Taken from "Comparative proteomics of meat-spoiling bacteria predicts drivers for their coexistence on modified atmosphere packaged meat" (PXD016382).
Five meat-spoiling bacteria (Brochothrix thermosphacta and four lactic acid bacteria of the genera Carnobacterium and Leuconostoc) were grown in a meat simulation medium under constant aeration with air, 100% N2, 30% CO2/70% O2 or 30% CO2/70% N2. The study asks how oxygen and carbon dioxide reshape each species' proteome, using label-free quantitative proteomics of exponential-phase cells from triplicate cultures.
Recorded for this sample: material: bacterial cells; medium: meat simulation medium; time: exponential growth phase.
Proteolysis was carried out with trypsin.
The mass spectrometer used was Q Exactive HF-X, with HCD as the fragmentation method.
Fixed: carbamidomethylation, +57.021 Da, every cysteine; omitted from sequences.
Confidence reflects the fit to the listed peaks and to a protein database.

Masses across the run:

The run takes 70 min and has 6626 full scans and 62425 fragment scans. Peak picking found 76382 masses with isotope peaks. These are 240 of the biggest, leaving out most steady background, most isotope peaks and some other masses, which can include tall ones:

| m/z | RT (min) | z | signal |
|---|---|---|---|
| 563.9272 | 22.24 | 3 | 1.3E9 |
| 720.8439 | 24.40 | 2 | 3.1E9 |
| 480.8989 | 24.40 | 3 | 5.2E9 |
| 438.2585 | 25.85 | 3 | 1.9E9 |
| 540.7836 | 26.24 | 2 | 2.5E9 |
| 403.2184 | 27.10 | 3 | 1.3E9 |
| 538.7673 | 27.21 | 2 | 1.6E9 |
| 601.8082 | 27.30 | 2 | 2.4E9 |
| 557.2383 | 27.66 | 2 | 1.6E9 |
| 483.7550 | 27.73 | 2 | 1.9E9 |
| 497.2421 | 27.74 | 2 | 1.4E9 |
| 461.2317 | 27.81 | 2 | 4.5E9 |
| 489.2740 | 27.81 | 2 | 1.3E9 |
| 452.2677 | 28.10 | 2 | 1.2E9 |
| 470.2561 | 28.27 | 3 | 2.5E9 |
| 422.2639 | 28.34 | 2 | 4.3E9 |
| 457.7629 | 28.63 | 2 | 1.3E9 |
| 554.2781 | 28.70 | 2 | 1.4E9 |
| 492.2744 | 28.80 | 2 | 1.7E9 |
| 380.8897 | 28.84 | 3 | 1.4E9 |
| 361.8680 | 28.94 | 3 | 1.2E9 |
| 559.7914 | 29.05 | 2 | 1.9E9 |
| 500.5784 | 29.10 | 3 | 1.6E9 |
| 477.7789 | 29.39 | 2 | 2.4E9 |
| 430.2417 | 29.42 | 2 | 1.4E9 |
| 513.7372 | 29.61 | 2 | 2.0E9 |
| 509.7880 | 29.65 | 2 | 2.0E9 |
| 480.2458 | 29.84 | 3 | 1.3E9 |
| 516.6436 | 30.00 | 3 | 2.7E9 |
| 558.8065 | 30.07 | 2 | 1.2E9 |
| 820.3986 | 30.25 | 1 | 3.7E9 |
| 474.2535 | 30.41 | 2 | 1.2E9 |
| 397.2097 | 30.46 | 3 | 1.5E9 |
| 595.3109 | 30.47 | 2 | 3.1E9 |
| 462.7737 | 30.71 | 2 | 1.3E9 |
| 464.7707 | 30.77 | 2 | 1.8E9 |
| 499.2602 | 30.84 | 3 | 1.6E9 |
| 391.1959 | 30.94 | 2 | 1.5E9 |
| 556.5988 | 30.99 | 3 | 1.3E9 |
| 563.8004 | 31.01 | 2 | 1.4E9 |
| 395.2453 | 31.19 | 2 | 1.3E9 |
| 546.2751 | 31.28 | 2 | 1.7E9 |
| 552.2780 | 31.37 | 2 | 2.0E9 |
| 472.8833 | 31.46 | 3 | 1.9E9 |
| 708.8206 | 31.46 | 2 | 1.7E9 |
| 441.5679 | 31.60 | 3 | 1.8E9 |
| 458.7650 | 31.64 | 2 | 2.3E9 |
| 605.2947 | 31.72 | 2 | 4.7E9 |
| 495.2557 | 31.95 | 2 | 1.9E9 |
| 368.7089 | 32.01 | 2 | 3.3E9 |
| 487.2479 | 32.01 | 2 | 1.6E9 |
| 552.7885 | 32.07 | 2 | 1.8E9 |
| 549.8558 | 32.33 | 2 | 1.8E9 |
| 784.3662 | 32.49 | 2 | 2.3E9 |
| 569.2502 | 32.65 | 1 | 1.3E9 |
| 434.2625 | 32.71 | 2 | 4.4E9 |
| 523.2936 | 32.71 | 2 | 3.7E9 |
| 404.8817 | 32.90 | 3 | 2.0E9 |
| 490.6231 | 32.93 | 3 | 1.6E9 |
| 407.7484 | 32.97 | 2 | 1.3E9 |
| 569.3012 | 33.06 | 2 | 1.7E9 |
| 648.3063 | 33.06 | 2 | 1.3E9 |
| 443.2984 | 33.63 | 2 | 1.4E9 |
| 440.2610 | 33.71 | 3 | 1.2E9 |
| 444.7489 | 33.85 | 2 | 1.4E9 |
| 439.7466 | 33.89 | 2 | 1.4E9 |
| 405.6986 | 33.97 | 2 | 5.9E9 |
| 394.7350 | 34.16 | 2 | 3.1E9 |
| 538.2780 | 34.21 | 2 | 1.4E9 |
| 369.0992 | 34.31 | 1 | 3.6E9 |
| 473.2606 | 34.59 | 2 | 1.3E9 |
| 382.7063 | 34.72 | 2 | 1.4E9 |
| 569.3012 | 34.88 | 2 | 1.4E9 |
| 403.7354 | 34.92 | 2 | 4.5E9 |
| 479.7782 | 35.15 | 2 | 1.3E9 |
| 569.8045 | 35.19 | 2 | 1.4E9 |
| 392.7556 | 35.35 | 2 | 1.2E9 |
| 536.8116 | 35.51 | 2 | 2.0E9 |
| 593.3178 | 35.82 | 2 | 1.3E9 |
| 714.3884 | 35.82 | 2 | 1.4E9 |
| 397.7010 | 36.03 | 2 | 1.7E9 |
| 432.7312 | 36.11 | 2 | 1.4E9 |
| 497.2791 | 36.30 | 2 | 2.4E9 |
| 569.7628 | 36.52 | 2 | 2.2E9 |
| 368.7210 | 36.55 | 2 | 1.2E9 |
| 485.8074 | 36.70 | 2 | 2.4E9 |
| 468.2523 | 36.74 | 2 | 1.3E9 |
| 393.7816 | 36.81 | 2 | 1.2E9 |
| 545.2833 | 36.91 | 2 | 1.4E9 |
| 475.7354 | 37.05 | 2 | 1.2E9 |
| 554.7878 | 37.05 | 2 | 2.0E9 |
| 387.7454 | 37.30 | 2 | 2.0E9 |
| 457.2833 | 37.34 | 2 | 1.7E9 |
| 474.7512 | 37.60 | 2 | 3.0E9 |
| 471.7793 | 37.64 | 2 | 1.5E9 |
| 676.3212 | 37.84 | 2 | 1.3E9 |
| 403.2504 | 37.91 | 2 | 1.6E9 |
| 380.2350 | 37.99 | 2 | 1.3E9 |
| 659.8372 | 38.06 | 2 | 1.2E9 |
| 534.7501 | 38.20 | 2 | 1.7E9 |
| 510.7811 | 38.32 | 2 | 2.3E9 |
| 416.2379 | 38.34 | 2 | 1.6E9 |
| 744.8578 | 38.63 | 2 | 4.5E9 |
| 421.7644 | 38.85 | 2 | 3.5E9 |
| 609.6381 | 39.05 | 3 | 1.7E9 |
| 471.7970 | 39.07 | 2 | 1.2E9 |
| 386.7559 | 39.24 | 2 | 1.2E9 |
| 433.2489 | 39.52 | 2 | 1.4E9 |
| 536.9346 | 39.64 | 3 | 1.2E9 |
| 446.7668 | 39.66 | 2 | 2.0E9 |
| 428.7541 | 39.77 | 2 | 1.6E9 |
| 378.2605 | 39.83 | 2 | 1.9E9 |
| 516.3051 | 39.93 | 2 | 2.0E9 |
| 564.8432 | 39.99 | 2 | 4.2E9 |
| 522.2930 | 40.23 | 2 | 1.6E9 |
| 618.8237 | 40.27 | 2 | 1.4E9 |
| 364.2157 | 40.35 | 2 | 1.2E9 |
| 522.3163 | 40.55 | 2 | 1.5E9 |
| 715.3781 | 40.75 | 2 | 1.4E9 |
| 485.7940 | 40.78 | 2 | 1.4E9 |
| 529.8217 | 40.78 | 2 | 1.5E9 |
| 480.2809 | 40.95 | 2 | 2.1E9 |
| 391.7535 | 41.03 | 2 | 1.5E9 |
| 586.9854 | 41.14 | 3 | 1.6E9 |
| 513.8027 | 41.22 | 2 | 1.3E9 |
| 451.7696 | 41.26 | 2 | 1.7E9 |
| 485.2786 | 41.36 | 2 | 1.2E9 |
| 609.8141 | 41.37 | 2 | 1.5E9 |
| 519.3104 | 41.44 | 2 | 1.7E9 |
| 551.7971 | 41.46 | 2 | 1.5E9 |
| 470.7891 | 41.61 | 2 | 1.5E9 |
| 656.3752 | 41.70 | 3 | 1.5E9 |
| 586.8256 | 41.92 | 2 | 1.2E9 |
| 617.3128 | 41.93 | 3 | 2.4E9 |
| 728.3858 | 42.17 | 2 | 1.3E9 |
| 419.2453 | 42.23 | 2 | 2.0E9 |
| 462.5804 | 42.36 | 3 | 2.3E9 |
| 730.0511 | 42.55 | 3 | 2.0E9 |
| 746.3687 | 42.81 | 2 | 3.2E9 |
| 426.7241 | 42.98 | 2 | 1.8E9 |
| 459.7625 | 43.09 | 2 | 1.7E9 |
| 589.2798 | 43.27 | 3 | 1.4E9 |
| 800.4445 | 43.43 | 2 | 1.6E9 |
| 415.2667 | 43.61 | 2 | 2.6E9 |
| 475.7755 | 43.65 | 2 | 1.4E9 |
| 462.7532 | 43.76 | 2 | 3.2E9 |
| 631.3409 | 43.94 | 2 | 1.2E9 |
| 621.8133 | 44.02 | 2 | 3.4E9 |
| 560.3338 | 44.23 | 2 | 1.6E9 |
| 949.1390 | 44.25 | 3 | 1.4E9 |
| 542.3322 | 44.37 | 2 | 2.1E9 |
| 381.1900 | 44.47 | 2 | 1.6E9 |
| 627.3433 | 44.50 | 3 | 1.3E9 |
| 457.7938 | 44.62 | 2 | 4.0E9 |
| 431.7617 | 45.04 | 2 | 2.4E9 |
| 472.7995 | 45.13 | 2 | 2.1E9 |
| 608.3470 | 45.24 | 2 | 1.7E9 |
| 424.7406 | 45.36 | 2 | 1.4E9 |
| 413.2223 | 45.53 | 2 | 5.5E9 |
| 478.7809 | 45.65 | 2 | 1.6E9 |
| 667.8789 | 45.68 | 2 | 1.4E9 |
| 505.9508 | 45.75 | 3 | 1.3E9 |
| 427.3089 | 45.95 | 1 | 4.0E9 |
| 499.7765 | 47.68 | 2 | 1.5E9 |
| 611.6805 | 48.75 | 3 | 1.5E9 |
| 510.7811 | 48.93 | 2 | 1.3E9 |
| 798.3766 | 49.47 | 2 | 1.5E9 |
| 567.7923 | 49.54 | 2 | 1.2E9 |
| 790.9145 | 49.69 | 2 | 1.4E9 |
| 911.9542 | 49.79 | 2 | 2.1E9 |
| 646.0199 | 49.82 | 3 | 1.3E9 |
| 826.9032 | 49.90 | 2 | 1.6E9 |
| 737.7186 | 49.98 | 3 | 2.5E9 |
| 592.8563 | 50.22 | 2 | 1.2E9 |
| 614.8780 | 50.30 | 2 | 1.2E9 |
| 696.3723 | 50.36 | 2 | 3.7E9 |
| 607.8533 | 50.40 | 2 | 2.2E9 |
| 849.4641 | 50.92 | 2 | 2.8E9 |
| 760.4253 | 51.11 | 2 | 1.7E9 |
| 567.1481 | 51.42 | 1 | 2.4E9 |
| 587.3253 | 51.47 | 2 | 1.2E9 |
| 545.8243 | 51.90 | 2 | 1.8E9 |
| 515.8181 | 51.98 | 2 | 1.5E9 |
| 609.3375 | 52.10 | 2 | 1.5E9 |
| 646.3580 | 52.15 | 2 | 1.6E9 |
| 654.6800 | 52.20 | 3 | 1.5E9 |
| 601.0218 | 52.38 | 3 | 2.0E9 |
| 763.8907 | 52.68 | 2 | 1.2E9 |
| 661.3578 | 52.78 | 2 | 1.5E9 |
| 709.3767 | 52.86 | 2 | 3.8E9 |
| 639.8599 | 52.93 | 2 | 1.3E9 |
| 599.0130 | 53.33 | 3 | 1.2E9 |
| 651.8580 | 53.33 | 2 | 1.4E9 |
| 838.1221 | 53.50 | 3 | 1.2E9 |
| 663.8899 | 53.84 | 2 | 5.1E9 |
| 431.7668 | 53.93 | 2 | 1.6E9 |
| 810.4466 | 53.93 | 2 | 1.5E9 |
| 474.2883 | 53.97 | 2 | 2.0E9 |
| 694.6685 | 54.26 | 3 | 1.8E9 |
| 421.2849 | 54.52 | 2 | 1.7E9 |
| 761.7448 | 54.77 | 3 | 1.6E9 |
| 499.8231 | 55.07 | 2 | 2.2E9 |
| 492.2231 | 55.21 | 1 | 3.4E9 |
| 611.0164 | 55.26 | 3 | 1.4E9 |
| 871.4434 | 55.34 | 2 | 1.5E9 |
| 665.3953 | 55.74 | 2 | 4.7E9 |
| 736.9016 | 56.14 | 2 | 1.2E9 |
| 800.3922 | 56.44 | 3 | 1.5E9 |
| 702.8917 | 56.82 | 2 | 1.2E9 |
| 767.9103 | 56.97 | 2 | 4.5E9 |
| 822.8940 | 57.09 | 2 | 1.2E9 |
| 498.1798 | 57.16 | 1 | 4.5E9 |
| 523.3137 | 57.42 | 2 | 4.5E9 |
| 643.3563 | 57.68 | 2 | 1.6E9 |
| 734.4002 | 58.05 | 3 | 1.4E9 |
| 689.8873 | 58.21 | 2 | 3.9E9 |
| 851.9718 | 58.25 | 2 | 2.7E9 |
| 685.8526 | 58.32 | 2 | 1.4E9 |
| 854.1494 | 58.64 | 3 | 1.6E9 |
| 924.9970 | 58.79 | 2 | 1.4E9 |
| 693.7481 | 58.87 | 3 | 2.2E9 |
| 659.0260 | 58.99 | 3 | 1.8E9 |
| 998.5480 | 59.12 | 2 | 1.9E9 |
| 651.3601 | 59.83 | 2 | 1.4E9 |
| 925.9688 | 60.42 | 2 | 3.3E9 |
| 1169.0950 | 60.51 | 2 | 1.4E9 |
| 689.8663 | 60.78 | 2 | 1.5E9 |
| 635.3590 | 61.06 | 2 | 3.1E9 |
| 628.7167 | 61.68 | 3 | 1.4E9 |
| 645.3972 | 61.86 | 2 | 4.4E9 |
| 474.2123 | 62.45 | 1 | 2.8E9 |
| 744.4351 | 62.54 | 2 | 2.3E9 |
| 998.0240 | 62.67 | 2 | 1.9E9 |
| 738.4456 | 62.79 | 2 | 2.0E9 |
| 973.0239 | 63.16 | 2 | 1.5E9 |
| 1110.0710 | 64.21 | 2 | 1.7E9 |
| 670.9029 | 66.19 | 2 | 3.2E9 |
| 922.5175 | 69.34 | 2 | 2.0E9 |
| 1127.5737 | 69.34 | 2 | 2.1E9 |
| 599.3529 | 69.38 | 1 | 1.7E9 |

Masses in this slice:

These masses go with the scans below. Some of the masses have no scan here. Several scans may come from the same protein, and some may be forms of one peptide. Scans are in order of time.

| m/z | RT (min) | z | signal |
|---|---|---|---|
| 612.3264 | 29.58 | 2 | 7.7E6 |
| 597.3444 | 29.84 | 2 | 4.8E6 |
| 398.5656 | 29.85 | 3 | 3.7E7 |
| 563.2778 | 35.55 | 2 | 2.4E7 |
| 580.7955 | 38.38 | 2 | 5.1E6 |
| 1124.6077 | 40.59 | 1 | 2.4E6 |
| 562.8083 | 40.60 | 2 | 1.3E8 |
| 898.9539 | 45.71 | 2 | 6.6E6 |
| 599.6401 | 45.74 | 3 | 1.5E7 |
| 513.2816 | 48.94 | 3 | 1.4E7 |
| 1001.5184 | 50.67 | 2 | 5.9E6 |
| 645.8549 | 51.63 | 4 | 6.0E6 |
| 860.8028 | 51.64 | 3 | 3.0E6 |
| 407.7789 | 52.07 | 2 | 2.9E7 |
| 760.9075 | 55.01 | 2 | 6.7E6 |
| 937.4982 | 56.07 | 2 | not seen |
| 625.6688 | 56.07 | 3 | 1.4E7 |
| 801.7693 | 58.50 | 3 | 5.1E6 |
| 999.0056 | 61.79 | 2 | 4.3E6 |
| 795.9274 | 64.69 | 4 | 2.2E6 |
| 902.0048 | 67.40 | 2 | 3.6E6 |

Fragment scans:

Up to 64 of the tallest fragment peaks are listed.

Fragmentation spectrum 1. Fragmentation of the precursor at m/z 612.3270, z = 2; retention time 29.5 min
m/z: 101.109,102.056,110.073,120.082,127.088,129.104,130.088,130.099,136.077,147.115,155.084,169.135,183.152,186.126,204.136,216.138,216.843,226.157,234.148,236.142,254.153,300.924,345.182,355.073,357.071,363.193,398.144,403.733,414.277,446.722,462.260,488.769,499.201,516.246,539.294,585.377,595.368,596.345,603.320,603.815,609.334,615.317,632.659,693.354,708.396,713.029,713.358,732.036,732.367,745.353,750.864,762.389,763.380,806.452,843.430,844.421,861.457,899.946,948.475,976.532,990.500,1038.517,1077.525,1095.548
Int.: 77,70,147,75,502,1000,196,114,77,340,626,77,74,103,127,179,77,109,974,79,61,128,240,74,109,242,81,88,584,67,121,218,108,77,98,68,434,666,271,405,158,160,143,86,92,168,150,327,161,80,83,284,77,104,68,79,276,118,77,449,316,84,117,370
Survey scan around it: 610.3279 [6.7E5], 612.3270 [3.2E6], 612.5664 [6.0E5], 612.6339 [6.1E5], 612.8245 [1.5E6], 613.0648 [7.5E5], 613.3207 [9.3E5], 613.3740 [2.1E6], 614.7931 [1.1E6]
First choice: KSGKLATEM(ox)DK [about even]
Interpreted peaks: 129.104 is y1-H2O, 603.815 is precursor-NH3++, 1095.548 is y10, 147.115 is y1, 990.500 is y9-H2O, 603.320 is precursor-H2O++, 345.182 is y3-CH4SO, 130.088 is y1-NH3, 216.138 is b2, 1077.525 is b10, 101.109 is a1, 102.056 is immonium E, 585.377 is b6

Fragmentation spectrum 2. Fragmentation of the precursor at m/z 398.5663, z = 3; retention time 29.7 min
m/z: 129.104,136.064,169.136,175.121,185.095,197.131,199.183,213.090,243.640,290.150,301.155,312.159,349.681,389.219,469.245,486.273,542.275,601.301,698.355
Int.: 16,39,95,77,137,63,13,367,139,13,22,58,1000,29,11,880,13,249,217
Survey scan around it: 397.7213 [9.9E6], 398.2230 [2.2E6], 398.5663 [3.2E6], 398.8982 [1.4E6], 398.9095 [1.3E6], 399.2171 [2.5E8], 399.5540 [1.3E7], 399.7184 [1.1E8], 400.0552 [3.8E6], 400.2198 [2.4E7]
First choice: LINQVVEHNK [about even]
Interpreted peaks: 199.183 is a2

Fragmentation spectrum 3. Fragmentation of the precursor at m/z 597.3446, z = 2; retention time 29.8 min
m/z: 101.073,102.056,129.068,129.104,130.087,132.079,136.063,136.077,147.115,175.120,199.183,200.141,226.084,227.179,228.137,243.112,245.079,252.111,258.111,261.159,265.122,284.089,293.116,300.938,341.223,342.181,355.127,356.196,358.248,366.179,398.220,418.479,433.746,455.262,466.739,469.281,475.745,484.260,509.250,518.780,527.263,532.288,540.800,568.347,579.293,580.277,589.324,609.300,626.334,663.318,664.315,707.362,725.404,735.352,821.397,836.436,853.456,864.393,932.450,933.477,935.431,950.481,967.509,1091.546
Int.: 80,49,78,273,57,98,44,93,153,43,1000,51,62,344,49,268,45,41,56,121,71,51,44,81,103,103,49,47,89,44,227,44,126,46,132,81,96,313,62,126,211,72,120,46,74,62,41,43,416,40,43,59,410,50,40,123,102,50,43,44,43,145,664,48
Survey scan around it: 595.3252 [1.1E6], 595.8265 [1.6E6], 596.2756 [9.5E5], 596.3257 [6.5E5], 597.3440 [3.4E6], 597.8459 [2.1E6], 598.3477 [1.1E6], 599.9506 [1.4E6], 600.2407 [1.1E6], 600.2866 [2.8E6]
First choice: LINQVVEHNK [almost certain]
Interpreted peaks: 199.183 is a2, 967.509 is y8, 626.334 is y5, 725.404 is y6, 227.179 is b2, 484.260 is y8++, 129.104 is y1-H2O, 243.112 is internal NQ, 398.220 is y3, 527.263 is y4, 147.115 is y1, 950.481 is y8-NH3, 836.436 is y7-NH3, 261.159 is y2, 540.800 is y9++, 341.223 is b3, 342.181 is internal NQV, 853.456 is y7, 475.745 is y8-NH3++, 469.281 is b4, 101.073 is immonium Q, 532.288 is y9-NH3++, 509.250 is y4-H2O, 130.087 is y1-NH3, 200.141 is internal IN-CO, 228.137 is internal IN, 102.056 is immonium E, 356.196 is internal INQ, 568.347 is b5, 366.179 is internal VEH, 252.111 is internal HN

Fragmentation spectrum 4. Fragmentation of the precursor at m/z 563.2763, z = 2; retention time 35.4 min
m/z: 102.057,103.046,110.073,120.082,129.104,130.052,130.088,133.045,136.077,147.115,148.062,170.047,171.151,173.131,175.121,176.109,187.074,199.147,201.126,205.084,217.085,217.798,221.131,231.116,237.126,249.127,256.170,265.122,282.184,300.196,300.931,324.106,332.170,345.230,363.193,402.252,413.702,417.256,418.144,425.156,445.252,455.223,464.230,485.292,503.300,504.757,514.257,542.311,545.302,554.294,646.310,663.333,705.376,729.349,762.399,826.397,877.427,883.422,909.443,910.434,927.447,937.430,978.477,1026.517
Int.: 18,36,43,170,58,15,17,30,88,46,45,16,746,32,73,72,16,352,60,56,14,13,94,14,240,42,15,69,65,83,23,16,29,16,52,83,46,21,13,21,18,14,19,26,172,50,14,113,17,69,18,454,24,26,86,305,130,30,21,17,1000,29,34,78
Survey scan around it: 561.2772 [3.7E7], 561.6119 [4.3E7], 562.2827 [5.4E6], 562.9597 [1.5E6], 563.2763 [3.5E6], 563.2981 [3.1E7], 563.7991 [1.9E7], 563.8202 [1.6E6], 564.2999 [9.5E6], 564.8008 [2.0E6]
First choice: FTDGYGPNVR [almost certain]
Interpreted peaks: 120.082 is immonium F, 877.427 is y8, 542.311 is y5, 221.131 is a2, 136.077 is immonium Y, 762.399 is y7, 175.121 is y1, 249.127 is b2, 978.477 is y9, 485.292 is y4, 705.376 is y6, 231.116 is b2-H2O

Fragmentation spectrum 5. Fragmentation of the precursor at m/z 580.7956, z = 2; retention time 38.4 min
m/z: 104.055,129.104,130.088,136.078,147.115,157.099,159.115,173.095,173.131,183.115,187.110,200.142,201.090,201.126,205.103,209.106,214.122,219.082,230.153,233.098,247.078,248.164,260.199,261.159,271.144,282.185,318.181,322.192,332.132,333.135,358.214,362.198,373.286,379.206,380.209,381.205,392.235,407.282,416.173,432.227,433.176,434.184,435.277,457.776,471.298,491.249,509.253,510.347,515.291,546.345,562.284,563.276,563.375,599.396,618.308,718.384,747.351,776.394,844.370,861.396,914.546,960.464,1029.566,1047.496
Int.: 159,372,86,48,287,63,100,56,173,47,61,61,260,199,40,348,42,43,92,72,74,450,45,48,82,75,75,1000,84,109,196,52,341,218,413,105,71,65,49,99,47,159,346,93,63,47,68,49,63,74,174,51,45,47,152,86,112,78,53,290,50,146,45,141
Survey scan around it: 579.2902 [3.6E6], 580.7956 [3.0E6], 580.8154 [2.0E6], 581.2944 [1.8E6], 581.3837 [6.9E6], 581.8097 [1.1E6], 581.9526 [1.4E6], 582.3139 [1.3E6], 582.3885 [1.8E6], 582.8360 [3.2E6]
First choice: LSVNEWNGNK [almost certain]
Interpreted peaks: 129.104 is y1-H2O, 861.396 is y7, 147.115 is y1, 201.126 is b2, 173.131 is a2, 618.308 is y5, 960.464 is y8, 1047.496 is y9, 747.351 is y6, 432.227 is y4, 130.088 is y1-NH3, 282.185 is b3-H2O, 318.181 is y3, 844.370 is y7-NH3, 261.159 is y2, 183.115 is b2-H2O
Probably mixed in: MDSDLKLPGGK (2+, m/z 580.81): 247.078 is b2, 358.214 is y4, 471.298 is y5, 599.396 is y6, 914.546 is y9, 1029.566 is y10

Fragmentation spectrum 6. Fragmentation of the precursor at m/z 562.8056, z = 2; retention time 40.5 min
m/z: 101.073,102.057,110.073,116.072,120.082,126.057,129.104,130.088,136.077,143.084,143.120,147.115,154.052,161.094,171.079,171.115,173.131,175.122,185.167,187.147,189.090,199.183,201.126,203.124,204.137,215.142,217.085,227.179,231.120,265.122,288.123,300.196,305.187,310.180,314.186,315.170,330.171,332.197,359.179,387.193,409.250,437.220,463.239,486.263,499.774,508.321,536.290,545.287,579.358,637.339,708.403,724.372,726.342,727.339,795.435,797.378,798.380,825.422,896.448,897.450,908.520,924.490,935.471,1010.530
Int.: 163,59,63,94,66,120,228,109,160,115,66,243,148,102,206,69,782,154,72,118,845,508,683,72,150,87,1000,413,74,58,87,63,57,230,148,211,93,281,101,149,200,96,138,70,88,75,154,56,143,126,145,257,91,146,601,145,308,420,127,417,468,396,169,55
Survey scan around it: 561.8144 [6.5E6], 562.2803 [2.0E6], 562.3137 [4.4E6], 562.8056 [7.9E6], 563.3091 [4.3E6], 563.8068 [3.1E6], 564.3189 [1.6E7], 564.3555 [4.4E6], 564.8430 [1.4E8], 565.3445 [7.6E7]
First choice: SELSEAVVYK [almost certain]
Interpreted peaks: 217.085 is b2, 189.090 is a2, 795.435 is y7, 908.520 is y8, 147.115 is y1, 310.180 is y2, 129.104 is y1-H2O, 409.250 is y3, 136.077 is immonium Y, 387.193 is internal SEAV, 708.403 is y6, 579.358 is y5, 130.088 is y1-NH3, 330.171 is b3, 288.123 is internal SEA, 508.321 is y4, 102.057 is immonium E
Probably mixed in: LLVAYEESAK (2+, m/z 561.81): 227.179 is b2, 305.187 is y3, 726.342 is y6, 797.378 is y7, 896.448 is y8

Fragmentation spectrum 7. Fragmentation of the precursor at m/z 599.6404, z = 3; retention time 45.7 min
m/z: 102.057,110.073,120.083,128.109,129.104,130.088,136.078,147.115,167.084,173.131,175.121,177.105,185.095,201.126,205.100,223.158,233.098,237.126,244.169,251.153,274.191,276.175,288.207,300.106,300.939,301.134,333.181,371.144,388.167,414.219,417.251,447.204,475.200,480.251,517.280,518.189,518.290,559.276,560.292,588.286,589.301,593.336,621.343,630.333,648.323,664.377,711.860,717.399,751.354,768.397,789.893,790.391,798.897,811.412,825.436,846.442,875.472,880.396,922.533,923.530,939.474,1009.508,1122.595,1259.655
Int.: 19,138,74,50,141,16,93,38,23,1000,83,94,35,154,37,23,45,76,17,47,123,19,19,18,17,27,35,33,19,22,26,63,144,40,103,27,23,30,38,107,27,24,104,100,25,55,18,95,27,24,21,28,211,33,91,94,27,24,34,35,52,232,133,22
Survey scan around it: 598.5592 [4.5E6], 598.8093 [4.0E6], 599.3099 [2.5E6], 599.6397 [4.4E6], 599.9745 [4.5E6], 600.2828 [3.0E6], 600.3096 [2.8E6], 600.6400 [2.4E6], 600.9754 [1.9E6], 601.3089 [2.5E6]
First choice: SISSYHLYESINEVR [almost certain]
Interpreted peaks: 173.131 is a2, 1009.508 is y8, 798.897 is y13++, 201.126 is b2, 475.200 is internal SSYH, 110.073 is immonium H, 1122.595 is y9, 274.191 is y2, 517.280 is y4, 630.333 is y10++, 717.399 is y6, 846.442 is y7, 136.078 is immonium Y, 175.121 is y1, 251.153 is internal HL, 790.391 is y13-NH3++, 301.134 is internal YH, 223.158 is internal HL-CO, 414.219 is internal YHL, 1259.655 is y10, 789.893 is y13-H2O++, 388.167 is internal SYH, 102.057 is immonium E, 711.860 is y11++
Probably mixed in: EMGAM(ox)ALFGEK (2+, m/z 600.28): 147.115 is y1, 333.181 is y3, 480.251 is y4, 593.336 is y5, 664.377 is y6, 811.412 is y7, 939.474 is y9

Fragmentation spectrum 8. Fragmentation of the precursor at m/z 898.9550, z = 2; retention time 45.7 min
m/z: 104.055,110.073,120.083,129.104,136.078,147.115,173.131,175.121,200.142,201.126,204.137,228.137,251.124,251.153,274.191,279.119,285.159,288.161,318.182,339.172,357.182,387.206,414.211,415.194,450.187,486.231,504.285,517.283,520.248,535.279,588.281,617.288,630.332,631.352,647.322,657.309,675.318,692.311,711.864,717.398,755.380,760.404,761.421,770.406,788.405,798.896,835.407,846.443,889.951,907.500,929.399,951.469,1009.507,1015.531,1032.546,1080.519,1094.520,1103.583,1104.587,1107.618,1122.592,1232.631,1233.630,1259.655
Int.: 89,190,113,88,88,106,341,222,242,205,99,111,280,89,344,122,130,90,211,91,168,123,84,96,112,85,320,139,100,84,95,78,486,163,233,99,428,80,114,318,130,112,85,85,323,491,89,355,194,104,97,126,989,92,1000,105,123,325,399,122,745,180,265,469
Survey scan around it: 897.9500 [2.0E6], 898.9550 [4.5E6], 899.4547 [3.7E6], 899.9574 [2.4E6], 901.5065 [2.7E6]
The same neutral mass as scan 7, at another charge and at about the same time. Recurring here: that scan's y6, y7, y8, y9, y10, y10++, y11++ and y13++.
First choice: SISSYHLYESINEVR [almost certain]
Interpreted peaks: 1009.507 is y8, 1122.592 is y9, 798.896 is y13++, 630.332 is y10++, 1259.655 is y10, 675.318 is b6, 1104.587 is y9-H2O, 846.443 is y7, 274.191 is y2, 173.131 is a2, 788.405 is b7, 717.398 is y6, 200.142 is internal IN-CO, 647.322 is a6, 175.121 is y1, 201.126 is b2, 889.951 is precursor-H2O++, 110.073 is immonium H, 357.182 is b4-H2O, 517.283 is y4, 755.380 is y12++, 951.469 is b8, 711.864 is y11++, 760.404 is a7, 228.137 is internal IN, 1080.519 is b9, 520.248 is b5-H2O, 657.309 is b6-H2O, 288.161 is b3, 251.153 is internal HL, 136.078 is immonium Y

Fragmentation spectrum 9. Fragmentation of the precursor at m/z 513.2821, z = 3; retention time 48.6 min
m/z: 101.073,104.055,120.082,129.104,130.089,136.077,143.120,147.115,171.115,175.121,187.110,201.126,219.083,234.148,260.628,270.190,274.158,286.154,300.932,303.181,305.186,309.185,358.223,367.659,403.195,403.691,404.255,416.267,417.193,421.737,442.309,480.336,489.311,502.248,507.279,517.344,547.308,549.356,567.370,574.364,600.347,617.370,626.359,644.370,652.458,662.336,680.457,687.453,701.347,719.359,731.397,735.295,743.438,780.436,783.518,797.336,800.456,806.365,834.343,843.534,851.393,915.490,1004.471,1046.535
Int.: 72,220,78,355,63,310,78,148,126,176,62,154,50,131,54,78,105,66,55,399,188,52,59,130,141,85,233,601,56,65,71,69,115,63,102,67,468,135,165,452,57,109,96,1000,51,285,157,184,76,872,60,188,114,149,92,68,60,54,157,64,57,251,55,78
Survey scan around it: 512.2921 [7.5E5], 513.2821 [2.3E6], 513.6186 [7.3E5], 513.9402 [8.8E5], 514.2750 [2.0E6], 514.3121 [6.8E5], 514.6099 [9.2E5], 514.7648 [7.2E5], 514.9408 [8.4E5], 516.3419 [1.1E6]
First choice: QNWHEGVLGIVASK [almost certain]
Interpreted peaks: 574.364 is y6, 129.104 is y1-H2O, 404.255 is y4, 305.186 is y3, 735.295 is b6-NH3, 687.453 is y7, 147.115 is y1, 234.148 is y2, 367.659 is b6-H2O++, 507.279 is precursor-H2O+++, 101.073 is a1, 517.344 is y5, 843.534 is y9, 130.089 is y1-NH3, 502.248 is b9-H2O++, 851.393 is b7, 417.193 is b7-H2O++, 1004.471 is b9-NH3

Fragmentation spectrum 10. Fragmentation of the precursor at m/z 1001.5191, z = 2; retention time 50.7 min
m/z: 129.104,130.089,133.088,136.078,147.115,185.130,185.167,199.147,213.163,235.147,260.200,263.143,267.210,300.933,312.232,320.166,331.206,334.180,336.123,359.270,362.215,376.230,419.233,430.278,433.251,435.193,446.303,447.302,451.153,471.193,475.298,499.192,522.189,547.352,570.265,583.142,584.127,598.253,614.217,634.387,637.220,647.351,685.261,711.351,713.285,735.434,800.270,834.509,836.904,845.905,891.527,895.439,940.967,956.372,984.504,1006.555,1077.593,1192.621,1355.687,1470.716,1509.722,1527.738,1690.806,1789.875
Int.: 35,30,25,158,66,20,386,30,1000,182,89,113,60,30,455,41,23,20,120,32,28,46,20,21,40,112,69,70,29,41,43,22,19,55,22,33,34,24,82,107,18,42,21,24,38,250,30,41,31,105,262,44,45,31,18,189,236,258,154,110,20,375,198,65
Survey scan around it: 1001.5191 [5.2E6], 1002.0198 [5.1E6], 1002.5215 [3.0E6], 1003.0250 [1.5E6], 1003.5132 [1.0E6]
First choice: IVVYGDYDADGVTSTSVLK [almost certain]
Interpreted peaks: 213.163 is b2, 312.232 is b3, 185.167 is a2, 1527.738 is y15, 891.527 is y9, 1192.621 is y12, 735.434 is y7, 1077.593 is y11, 1690.806 is y16, 1006.555 is y10, 235.147 is internal VY-CO, 136.078 is immonium Y, 1355.687 is y13, 336.123 is internal YGD, 263.143 is internal VY, 435.193 is internal VYGD, 1470.716 is y14, 634.387 is y6, 845.905 is y16++, 260.200 is y2, 447.302 is a4, 446.303 is y4, 147.115 is y1, 1789.875 is y17, 547.352 is y5, 895.439 is y17++, 475.298 is b4, 647.351 is b6, 320.166 is internal VYG, 834.509 is y8, 129.104 is y1-H2O, 359.270 is y3, 836.904 is y16-H2O++, 199.147 is internal VV, 130.089 is y1-NH3, 451.153 is internal GDYD, 362.215 is internal VVY, 499.192 is internal YGDY, 419.233 is internal VVYG, 1509.722 is y15-H2O

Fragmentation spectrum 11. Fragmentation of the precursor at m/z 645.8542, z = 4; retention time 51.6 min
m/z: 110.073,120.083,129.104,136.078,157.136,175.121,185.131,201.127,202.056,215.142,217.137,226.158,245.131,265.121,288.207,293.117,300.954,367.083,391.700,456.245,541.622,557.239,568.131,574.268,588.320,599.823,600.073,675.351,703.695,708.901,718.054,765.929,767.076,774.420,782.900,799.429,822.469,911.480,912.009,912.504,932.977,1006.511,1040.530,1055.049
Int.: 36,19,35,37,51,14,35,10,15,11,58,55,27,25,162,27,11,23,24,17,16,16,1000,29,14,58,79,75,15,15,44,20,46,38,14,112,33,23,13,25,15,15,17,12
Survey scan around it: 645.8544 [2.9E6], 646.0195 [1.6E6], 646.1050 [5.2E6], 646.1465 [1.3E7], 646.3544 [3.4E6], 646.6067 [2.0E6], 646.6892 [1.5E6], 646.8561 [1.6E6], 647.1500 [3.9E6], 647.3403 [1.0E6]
First choice: LAPFGTGNPKPSFLIEHVSGQDIR [almost certain]
Interpreted peaks: 288.207 is y2, 799.429 is y14++, 600.073 is y22++++ iso1, 675.351 is y6, 599.823 is y22++++, 157.136 is a2, 767.076 is y21+++, 718.054 is y20+++, 774.420 is y7, 110.073 is immonium H, 185.131 is b2, 574.268 is internal PFGTGN, 912.504 is y16++ iso1, 911.480 is y8, 120.083 is immonium F, 1040.530 is y9, 456.245 is y8++, 588.320 is y5, 175.121 is y1, 912.009 is y16++

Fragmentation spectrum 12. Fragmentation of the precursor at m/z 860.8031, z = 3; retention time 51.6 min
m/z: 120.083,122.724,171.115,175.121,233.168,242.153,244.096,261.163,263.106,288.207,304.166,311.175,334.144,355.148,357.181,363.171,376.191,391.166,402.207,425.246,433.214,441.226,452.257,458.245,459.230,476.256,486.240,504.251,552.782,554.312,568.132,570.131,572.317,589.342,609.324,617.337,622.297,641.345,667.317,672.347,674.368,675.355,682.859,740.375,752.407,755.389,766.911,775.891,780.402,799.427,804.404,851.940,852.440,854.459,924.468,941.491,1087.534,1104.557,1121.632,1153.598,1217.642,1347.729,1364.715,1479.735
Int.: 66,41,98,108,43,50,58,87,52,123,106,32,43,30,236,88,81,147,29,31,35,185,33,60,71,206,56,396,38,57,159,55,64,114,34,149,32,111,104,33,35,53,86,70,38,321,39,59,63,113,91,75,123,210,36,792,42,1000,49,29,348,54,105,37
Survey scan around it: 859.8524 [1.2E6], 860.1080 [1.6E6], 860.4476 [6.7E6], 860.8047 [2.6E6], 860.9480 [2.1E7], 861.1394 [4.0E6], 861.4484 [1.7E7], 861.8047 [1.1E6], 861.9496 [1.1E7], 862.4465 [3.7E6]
The same neutral mass as scan 11, at another charge and at about the same time. The peaks in common include that scan's y1, y2, y6 and y14++.
First choice: LAPFGTGNPKPSFLIEHVSGQDIR [about even]
Interpreted peaks: 854.459 is y15-H2O++, 288.207 is y2, 799.427 is y14++, 175.121 is y1, 740.375 is b8-H2O, 120.083 is immonium F, 675.355 is y6, 1153.598 is y10
Probably mixed in: IGADFLYSVNSLHER (2+, m/z 860.95): 171.115 is b2, 242.153 is b3, 304.166 is y2, 357.181 is b4, 441.226 is y3, 504.251 is b5, 554.312 is y4, 617.337 is b6, 641.345 is y5, 755.389 is y6, 780.402 is b7, 941.491 is y8, 1104.557 is y9, 1217.642 is y10, 1364.715 is y11, 1479.735 is y12

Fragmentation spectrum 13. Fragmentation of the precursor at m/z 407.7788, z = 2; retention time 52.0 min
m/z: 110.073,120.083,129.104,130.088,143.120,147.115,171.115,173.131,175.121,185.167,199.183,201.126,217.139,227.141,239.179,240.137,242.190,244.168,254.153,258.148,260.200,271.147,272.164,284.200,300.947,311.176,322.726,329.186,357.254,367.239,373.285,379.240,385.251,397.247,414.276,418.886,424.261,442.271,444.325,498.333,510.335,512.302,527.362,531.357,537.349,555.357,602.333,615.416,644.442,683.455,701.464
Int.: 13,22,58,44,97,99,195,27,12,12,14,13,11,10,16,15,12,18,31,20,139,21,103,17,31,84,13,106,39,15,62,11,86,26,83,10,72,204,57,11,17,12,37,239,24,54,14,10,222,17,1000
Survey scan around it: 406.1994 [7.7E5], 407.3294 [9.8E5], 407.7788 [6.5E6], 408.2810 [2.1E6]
First choice: IGLSALIK [almost certain]
Interpreted peaks: 701.464 is y7, 531.357 is y5, 644.442 is y6, 442.271 is b5, 171.115 is b2, 260.200 is y2, 329.186 is internal GLSA, 272.164 is internal LSA, 147.115 is y1, 143.120 is a2, 385.251 is internal LSAL, 414.276 is a5, 424.261 is b5-H2O, 373.285 is y3, 129.104 is y1-H2O, 444.325 is y4, 555.357 is b6, 130.088 is y1-NH3, 527.362 is a6, 254.153 is internal LSA-H2O, 173.131 is internal LS-CO, 537.349 is b6-H2O, 258.148 is internal GLS, 683.455 is y7-H2O, 284.200 is b3, 240.137 is internal GLS-H2O, 201.126 is internal LS, 322.726 is y6++, 242.190 is y2-H2O

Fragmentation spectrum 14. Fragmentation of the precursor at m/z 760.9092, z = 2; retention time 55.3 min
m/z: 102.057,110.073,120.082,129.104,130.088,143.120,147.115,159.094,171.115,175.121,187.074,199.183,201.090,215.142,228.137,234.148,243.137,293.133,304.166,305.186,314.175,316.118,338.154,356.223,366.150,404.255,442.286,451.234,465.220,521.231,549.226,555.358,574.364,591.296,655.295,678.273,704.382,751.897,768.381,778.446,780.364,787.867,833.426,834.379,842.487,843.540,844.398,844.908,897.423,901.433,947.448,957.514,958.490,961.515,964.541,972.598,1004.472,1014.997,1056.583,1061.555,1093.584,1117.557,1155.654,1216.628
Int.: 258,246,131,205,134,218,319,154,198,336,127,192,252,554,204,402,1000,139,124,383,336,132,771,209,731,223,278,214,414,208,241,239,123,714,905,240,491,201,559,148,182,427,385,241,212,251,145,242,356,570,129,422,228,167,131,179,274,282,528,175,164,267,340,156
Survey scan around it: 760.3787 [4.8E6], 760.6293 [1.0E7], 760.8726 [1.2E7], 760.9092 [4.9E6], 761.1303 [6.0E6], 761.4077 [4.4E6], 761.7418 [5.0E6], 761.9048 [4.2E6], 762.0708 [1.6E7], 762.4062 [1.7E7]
Relative to scan 9, the neutral mass is about 17.02 Da lighter. Recurring here: scan 9's y1, y2, y3, y4, y6 and y9.
First choice: (pyro)-QNWHEGVLGIVASK [almost certain]
Interpreted peaks: 465.220 is b8-H2O++, 234.148 is y2, 305.186 is y3, 147.115 is y1, 1004.472 is b9, 1117.557 is b10, 102.057 is immonium E, 843.540 is y9, 110.073 is immonium H, 549.226 is b4, 678.273 is b5, 404.255 is y4, 521.231 is a4, 129.104 is y1-H2O, 751.897 is precursor-H2O++, 1216.628 is b11, 159.094 is immonium W, 130.088 is y1-NH3, 947.448 is b8, 574.364 is y6
Probably mixed in: IEIAQEADHVHTDDINLGGLELGM(ox)FER (4+, m/z 760.37): 175.121 is y1, 243.137 is b2, 304.166 is y2, 356.223 is b3, 451.234 is y3, 655.295 is y5, 768.381 is y6, 897.423 is y7

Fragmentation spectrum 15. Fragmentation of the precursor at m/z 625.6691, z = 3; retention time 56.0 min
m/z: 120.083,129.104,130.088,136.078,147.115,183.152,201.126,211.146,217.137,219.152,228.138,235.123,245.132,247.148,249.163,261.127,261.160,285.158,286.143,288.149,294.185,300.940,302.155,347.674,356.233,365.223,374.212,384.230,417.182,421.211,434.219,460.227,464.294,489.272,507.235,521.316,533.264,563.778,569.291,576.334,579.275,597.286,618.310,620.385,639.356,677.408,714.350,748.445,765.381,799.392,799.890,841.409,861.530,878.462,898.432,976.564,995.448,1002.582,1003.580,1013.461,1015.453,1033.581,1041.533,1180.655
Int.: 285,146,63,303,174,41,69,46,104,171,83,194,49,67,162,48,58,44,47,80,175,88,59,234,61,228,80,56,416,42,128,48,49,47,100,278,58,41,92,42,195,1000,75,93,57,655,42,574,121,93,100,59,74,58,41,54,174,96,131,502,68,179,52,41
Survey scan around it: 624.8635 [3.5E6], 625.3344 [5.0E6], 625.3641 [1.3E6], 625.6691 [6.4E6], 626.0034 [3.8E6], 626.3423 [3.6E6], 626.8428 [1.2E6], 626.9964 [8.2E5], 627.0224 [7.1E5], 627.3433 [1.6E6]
First choice: HPAGAYPFGDLAGVGVAFK with an M+1 precursor [almost certain]
Interpreted peaks: 597.286 is b6, 677.408 is y7, 748.445 is y8, 1013.461 is b10, 417.182 is internal PFGD, 136.078 is immonium Y, 120.083 is immonium F, 521.316 is y5, 347.674 is b7++, 365.223 is y3, 579.275 is b6-H2O, 235.123 is b2, 1033.581 is y11, 294.185 is y2, 995.448 is b10-H2O, 147.115 is y1, 129.104 is y1-H2O, 434.219 is b5, 217.137 is internal PF-CO, 507.235 is b10++, 620.385 is y6, 569.291 is a6, 228.138 is internal AGV, 288.149 is b3-H2O, 861.530 is y9, 130.088 is y1-NH3, 302.155 is internal PFG, 841.409 is b8, 261.160 is y5++, 639.356 is y13++, 976.564 is y10, 245.132 is internal PF, 464.294 is y4, 261.127 is internal YP, 460.227 is internal PAGAY, 286.143 is internal GDL, 285.158 is internal AGVG, 421.211 is b8++, 898.432 is b9, 563.778 is b11++, 1180.655 is y12

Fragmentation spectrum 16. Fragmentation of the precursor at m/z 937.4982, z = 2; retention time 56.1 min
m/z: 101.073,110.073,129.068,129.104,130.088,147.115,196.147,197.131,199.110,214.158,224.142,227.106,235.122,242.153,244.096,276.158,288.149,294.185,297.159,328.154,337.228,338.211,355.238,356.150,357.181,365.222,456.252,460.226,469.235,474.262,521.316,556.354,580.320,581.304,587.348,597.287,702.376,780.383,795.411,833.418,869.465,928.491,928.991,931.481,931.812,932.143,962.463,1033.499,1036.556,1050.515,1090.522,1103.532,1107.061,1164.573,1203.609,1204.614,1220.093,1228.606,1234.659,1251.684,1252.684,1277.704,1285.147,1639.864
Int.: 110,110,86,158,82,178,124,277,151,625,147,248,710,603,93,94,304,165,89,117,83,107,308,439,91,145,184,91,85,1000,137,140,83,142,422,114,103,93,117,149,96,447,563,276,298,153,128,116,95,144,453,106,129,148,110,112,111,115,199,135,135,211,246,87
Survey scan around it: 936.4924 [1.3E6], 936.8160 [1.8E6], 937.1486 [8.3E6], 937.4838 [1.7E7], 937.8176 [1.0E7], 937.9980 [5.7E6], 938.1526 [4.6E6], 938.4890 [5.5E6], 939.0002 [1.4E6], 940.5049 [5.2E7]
First choice: HPAGAYPFGDLAGVGVAFK [highly likely]
Interpreted peaks: 235.122 is b2, 928.991 is precursor-NH3++, 928.491 is precursor-H2O++, 288.149 is b3-H2O, 1277.704 is y13, 147.115 is y1, 294.185 is y2, 129.104 is y1-H2O, 365.222 is y3, 521.316 is y5, 597.287 is b6, 110.073 is immonium H, 357.181 is internal GDLA, 460.226 is internal PAGAY, 297.159 is internal PAGA, 1639.864 is y17, 130.088 is y1-NH3
Probably mixed in: QLLQDLGREPTPEEIGAEMDLPTEK (3+, m/z 937.15): 242.153 is b2, 276.158 is y2, 355.238 is b3, 474.262 is y4, 587.348 is y5, 702.376 is y6, 833.418 is y7, 962.463 is y8, 1033.499 is y9, 1090.522 is y10, 1203.609 is y11, 1251.684 is b11

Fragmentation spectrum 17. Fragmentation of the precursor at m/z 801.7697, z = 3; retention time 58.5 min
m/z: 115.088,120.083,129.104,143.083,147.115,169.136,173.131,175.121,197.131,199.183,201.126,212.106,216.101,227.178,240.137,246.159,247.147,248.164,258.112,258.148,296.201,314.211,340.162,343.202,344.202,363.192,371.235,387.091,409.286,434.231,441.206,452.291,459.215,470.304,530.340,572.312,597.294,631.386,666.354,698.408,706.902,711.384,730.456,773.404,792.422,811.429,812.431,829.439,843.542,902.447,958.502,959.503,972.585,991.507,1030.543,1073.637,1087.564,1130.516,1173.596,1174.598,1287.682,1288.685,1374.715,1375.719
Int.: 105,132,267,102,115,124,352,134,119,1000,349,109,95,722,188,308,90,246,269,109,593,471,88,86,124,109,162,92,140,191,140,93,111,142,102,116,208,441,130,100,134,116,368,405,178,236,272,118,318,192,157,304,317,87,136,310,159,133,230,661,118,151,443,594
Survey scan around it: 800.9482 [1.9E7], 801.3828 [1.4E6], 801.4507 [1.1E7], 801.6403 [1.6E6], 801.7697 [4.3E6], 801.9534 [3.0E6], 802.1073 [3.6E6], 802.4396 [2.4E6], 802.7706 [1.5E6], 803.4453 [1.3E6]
First choice: EKIVFVDCPNQTELVTEILR [almost certain]
Interpreted peaks: 631.386 is y5, 730.456 is y6, 843.542 is y7, 972.585 is y8, 1073.637 is y9, 240.137 is b2-H2O, 371.235 is b3, 958.502 is y16-H2O++, 470.304 is b4, 706.902 is y12++, 175.121 is y1, 120.083 is immonium F, 258.148 is b2, 530.340 is y4, 452.291 is b4-H2O, 991.507 is b8
Probably mixed in: ILSISQFTLYADTK (2+, m/z 800.45): 147.115 is y1, 227.178 is b2, 248.164 is y2, 314.211 is b3, 363.192 is y3, 434.231 is y4, 597.294 is y5, 811.429 is y7, 1173.596 is y10

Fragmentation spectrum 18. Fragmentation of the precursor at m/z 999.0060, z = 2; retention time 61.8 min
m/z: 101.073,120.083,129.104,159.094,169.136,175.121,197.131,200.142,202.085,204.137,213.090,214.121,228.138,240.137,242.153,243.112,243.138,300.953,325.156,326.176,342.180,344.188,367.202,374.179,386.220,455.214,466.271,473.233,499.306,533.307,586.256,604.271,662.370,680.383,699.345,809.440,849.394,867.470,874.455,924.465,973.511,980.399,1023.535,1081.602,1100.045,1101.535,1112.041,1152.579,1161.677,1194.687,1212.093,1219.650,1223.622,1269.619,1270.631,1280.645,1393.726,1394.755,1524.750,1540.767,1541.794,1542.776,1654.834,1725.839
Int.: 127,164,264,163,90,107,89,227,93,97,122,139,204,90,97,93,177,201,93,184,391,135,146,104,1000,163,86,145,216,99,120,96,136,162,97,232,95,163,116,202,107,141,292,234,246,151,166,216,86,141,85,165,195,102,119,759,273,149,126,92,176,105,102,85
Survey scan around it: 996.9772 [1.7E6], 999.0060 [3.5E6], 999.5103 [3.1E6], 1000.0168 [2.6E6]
First choice: ETLEMLGAEVDFYIPNR [almost certain]
Interpreted peaks: 386.220 is y3, 1280.645 is y11, 1023.535 is y8, 1393.726 is y12, 809.440 is y6, 1152.579 is y9, 499.306 is y4, 924.465 is y7, 1223.622 is y10, 326.176 is b3-H2O, 243.138 is internal LE, 120.083 is immonium F, 473.233 is b4, 662.370 is y5, 344.188 is b3, 213.090 is b2-H2O, 586.256 is b5-H2O, 175.121 is y1, 374.179 is internal LEM, 242.153 is internal LGA, 699.345 is b6-H2O, 604.271 is b5

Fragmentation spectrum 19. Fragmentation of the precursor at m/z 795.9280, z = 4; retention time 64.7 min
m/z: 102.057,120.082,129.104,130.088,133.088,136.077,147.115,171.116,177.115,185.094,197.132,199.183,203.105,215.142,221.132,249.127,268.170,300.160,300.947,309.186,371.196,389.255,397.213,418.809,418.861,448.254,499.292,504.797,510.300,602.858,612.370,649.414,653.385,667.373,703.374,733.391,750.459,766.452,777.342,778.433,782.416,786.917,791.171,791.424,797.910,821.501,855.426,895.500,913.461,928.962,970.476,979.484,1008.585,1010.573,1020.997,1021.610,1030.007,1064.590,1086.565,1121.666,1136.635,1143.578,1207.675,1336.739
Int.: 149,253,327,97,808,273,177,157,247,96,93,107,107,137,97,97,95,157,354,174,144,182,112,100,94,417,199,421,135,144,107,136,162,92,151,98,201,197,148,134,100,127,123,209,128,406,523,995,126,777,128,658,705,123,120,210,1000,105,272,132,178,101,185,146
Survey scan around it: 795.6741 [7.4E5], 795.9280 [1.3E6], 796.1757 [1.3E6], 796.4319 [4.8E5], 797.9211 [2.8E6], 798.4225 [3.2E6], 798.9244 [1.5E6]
First choice: LGEAKPAVELLTTFDEEEADSLATFINKK with an M+1 precursor [almost certain]
Interpreted peaks: 1030.007 is y18++, 895.500 is b9, 928.962 is y16++, 1008.585 is b10, 979.484 is y17++, 855.426 is y15++, 504.797 is b10++, 448.254 is b9++, 821.501 is y7, 129.104 is y1-H2O, 1086.565 is y19++, 120.082 is immonium F, 1021.610 is y9, 791.424 is precursor-NH3++++, 750.459 is y6, 499.292 is b5, 766.452 is b8, 1207.675 is y11, 389.255 is y3, 1136.635 is y10, 147.115 is y1, 653.385 is b13-H2O++, 300.160 is b3, 171.116 is b2, 102.057 is immonium E, 1336.739 is y12, 371.196 is b4, 602.858 is b12-H2O++, 215.142 is internal LT, 649.414 is y5, 510.300 is internal PAVEL, 1121.666 is b11, 797.910 is y14++, 970.476 is y17-H2O++, 791.171 is precursor-H2O++++, 1020.997 is y18-H2O++, 397.213 is internal PAVE, 203.105 is internal TT, 733.391 is y13++, 249.127 is internal TF, 130.088 is y1-NH3, 221.132 is internal TF-CO, 185.094 is internal TT-H2O, 268.170 is internal PAV, 197.132 is internal LT-H2O

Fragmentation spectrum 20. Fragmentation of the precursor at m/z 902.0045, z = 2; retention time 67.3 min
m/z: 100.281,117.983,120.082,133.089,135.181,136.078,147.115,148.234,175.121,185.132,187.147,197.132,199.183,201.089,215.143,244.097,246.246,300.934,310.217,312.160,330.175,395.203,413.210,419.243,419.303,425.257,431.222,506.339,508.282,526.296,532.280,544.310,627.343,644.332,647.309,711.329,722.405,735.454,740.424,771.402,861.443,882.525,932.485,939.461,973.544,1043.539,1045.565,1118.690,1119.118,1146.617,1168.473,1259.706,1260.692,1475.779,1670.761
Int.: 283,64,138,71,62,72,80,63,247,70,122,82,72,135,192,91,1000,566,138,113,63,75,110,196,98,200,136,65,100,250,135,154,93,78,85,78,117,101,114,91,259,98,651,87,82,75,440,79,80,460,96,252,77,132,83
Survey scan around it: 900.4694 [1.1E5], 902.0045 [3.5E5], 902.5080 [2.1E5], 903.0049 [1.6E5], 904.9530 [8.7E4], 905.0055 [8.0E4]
First choice: ITLSEITIATIDEIDR [almost certain]
Interpreted peaks: 932.485 is y8, 1146.617 is y10, 1045.565 is y9, 861.443 is y7, 1259.706 is y11, 526.296 is b5-H2O, 175.121 is y1, 215.143 is b2, 544.310 is b5, 310.217 is b3-H2O, 431.222 is internal TLSE, 532.280 is y4, 1475.779 is y13, 187.147 is a2, 740.424 is b7-H2O, 647.309 is y5, 197.132 is b2-H2O

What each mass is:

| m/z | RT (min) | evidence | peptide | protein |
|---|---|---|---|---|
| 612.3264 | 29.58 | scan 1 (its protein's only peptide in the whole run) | KSGKLATEM(ox)DK (only a guess) | ABC3 transporter permease C-terminal domain-containing protein (A0A7Z8G4F3), if the peptide is right (rests on one peptide) |
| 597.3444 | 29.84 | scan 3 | LINQVVEHNK | recJ |
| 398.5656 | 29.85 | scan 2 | LINQVVEHNK (uncertain) | recJ, if the peptide is right |
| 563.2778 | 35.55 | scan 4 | FTDGYGPNVR | recJ |
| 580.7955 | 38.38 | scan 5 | LSVNEWNGNK | recJ |
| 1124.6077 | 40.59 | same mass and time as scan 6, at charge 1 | SELSEAVVYK | recJ |
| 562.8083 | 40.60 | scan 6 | SELSEAVVYK | recJ |
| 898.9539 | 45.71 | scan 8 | SISSYHLYESINEVR | recJ |
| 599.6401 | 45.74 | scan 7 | SISSYHLYESINEVR | recJ |
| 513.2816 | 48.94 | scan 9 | QNWHEGVLGIVASK | recJ |
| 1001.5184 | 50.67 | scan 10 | IVVYGDYDADGVTSTSVLK | recJ |
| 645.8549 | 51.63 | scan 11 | LAPFGTGNPKPSFLIEHVSGQDIR | recJ |
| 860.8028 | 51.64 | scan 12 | LAPFGTGNPKPSFLIEHVSGQDIR (uncertain) | recJ, if the peptide is right |
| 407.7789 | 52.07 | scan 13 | IGLSALIK | recJ |
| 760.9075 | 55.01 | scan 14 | (pyro)-QNWHEGVLGIVASK | recJ |
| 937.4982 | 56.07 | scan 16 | HPAGAYPFGDLAGVGVAFK | recJ |
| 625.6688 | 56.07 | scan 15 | HPAGAYPFGDLAGVGVAFK with an M+1 precursor | recJ |
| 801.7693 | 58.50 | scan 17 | EKIVFVDCPNQTELVTEILR | recJ |
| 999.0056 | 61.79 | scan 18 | ETLEMLGAEVDFYIPNR | recJ |
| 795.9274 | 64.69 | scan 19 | LGEAKPAVELLTTFDEEEADSLATFINKK with an M+1 precursor | recJ |
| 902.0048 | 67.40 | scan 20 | ITLSEITIATIDEIDR | recJ |

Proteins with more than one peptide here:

- Scans 3, 4, 5, 6, 7, 8, 9, 10, 11, 13, 14, 15, 16, 17, 18, 19 and 20: 14 peptides of Single-stranded-DNA-specific exonuclease RecJ (recJ, A0AAW9JRD0). These scans cover residues 10-19, 85-130, 189-207, 256-263, 291-319, 353-366, 393-407, 459-498, 544-553, 626-645 and 735-744 of its 776 residues. Scans 2 and 12 may belong here too.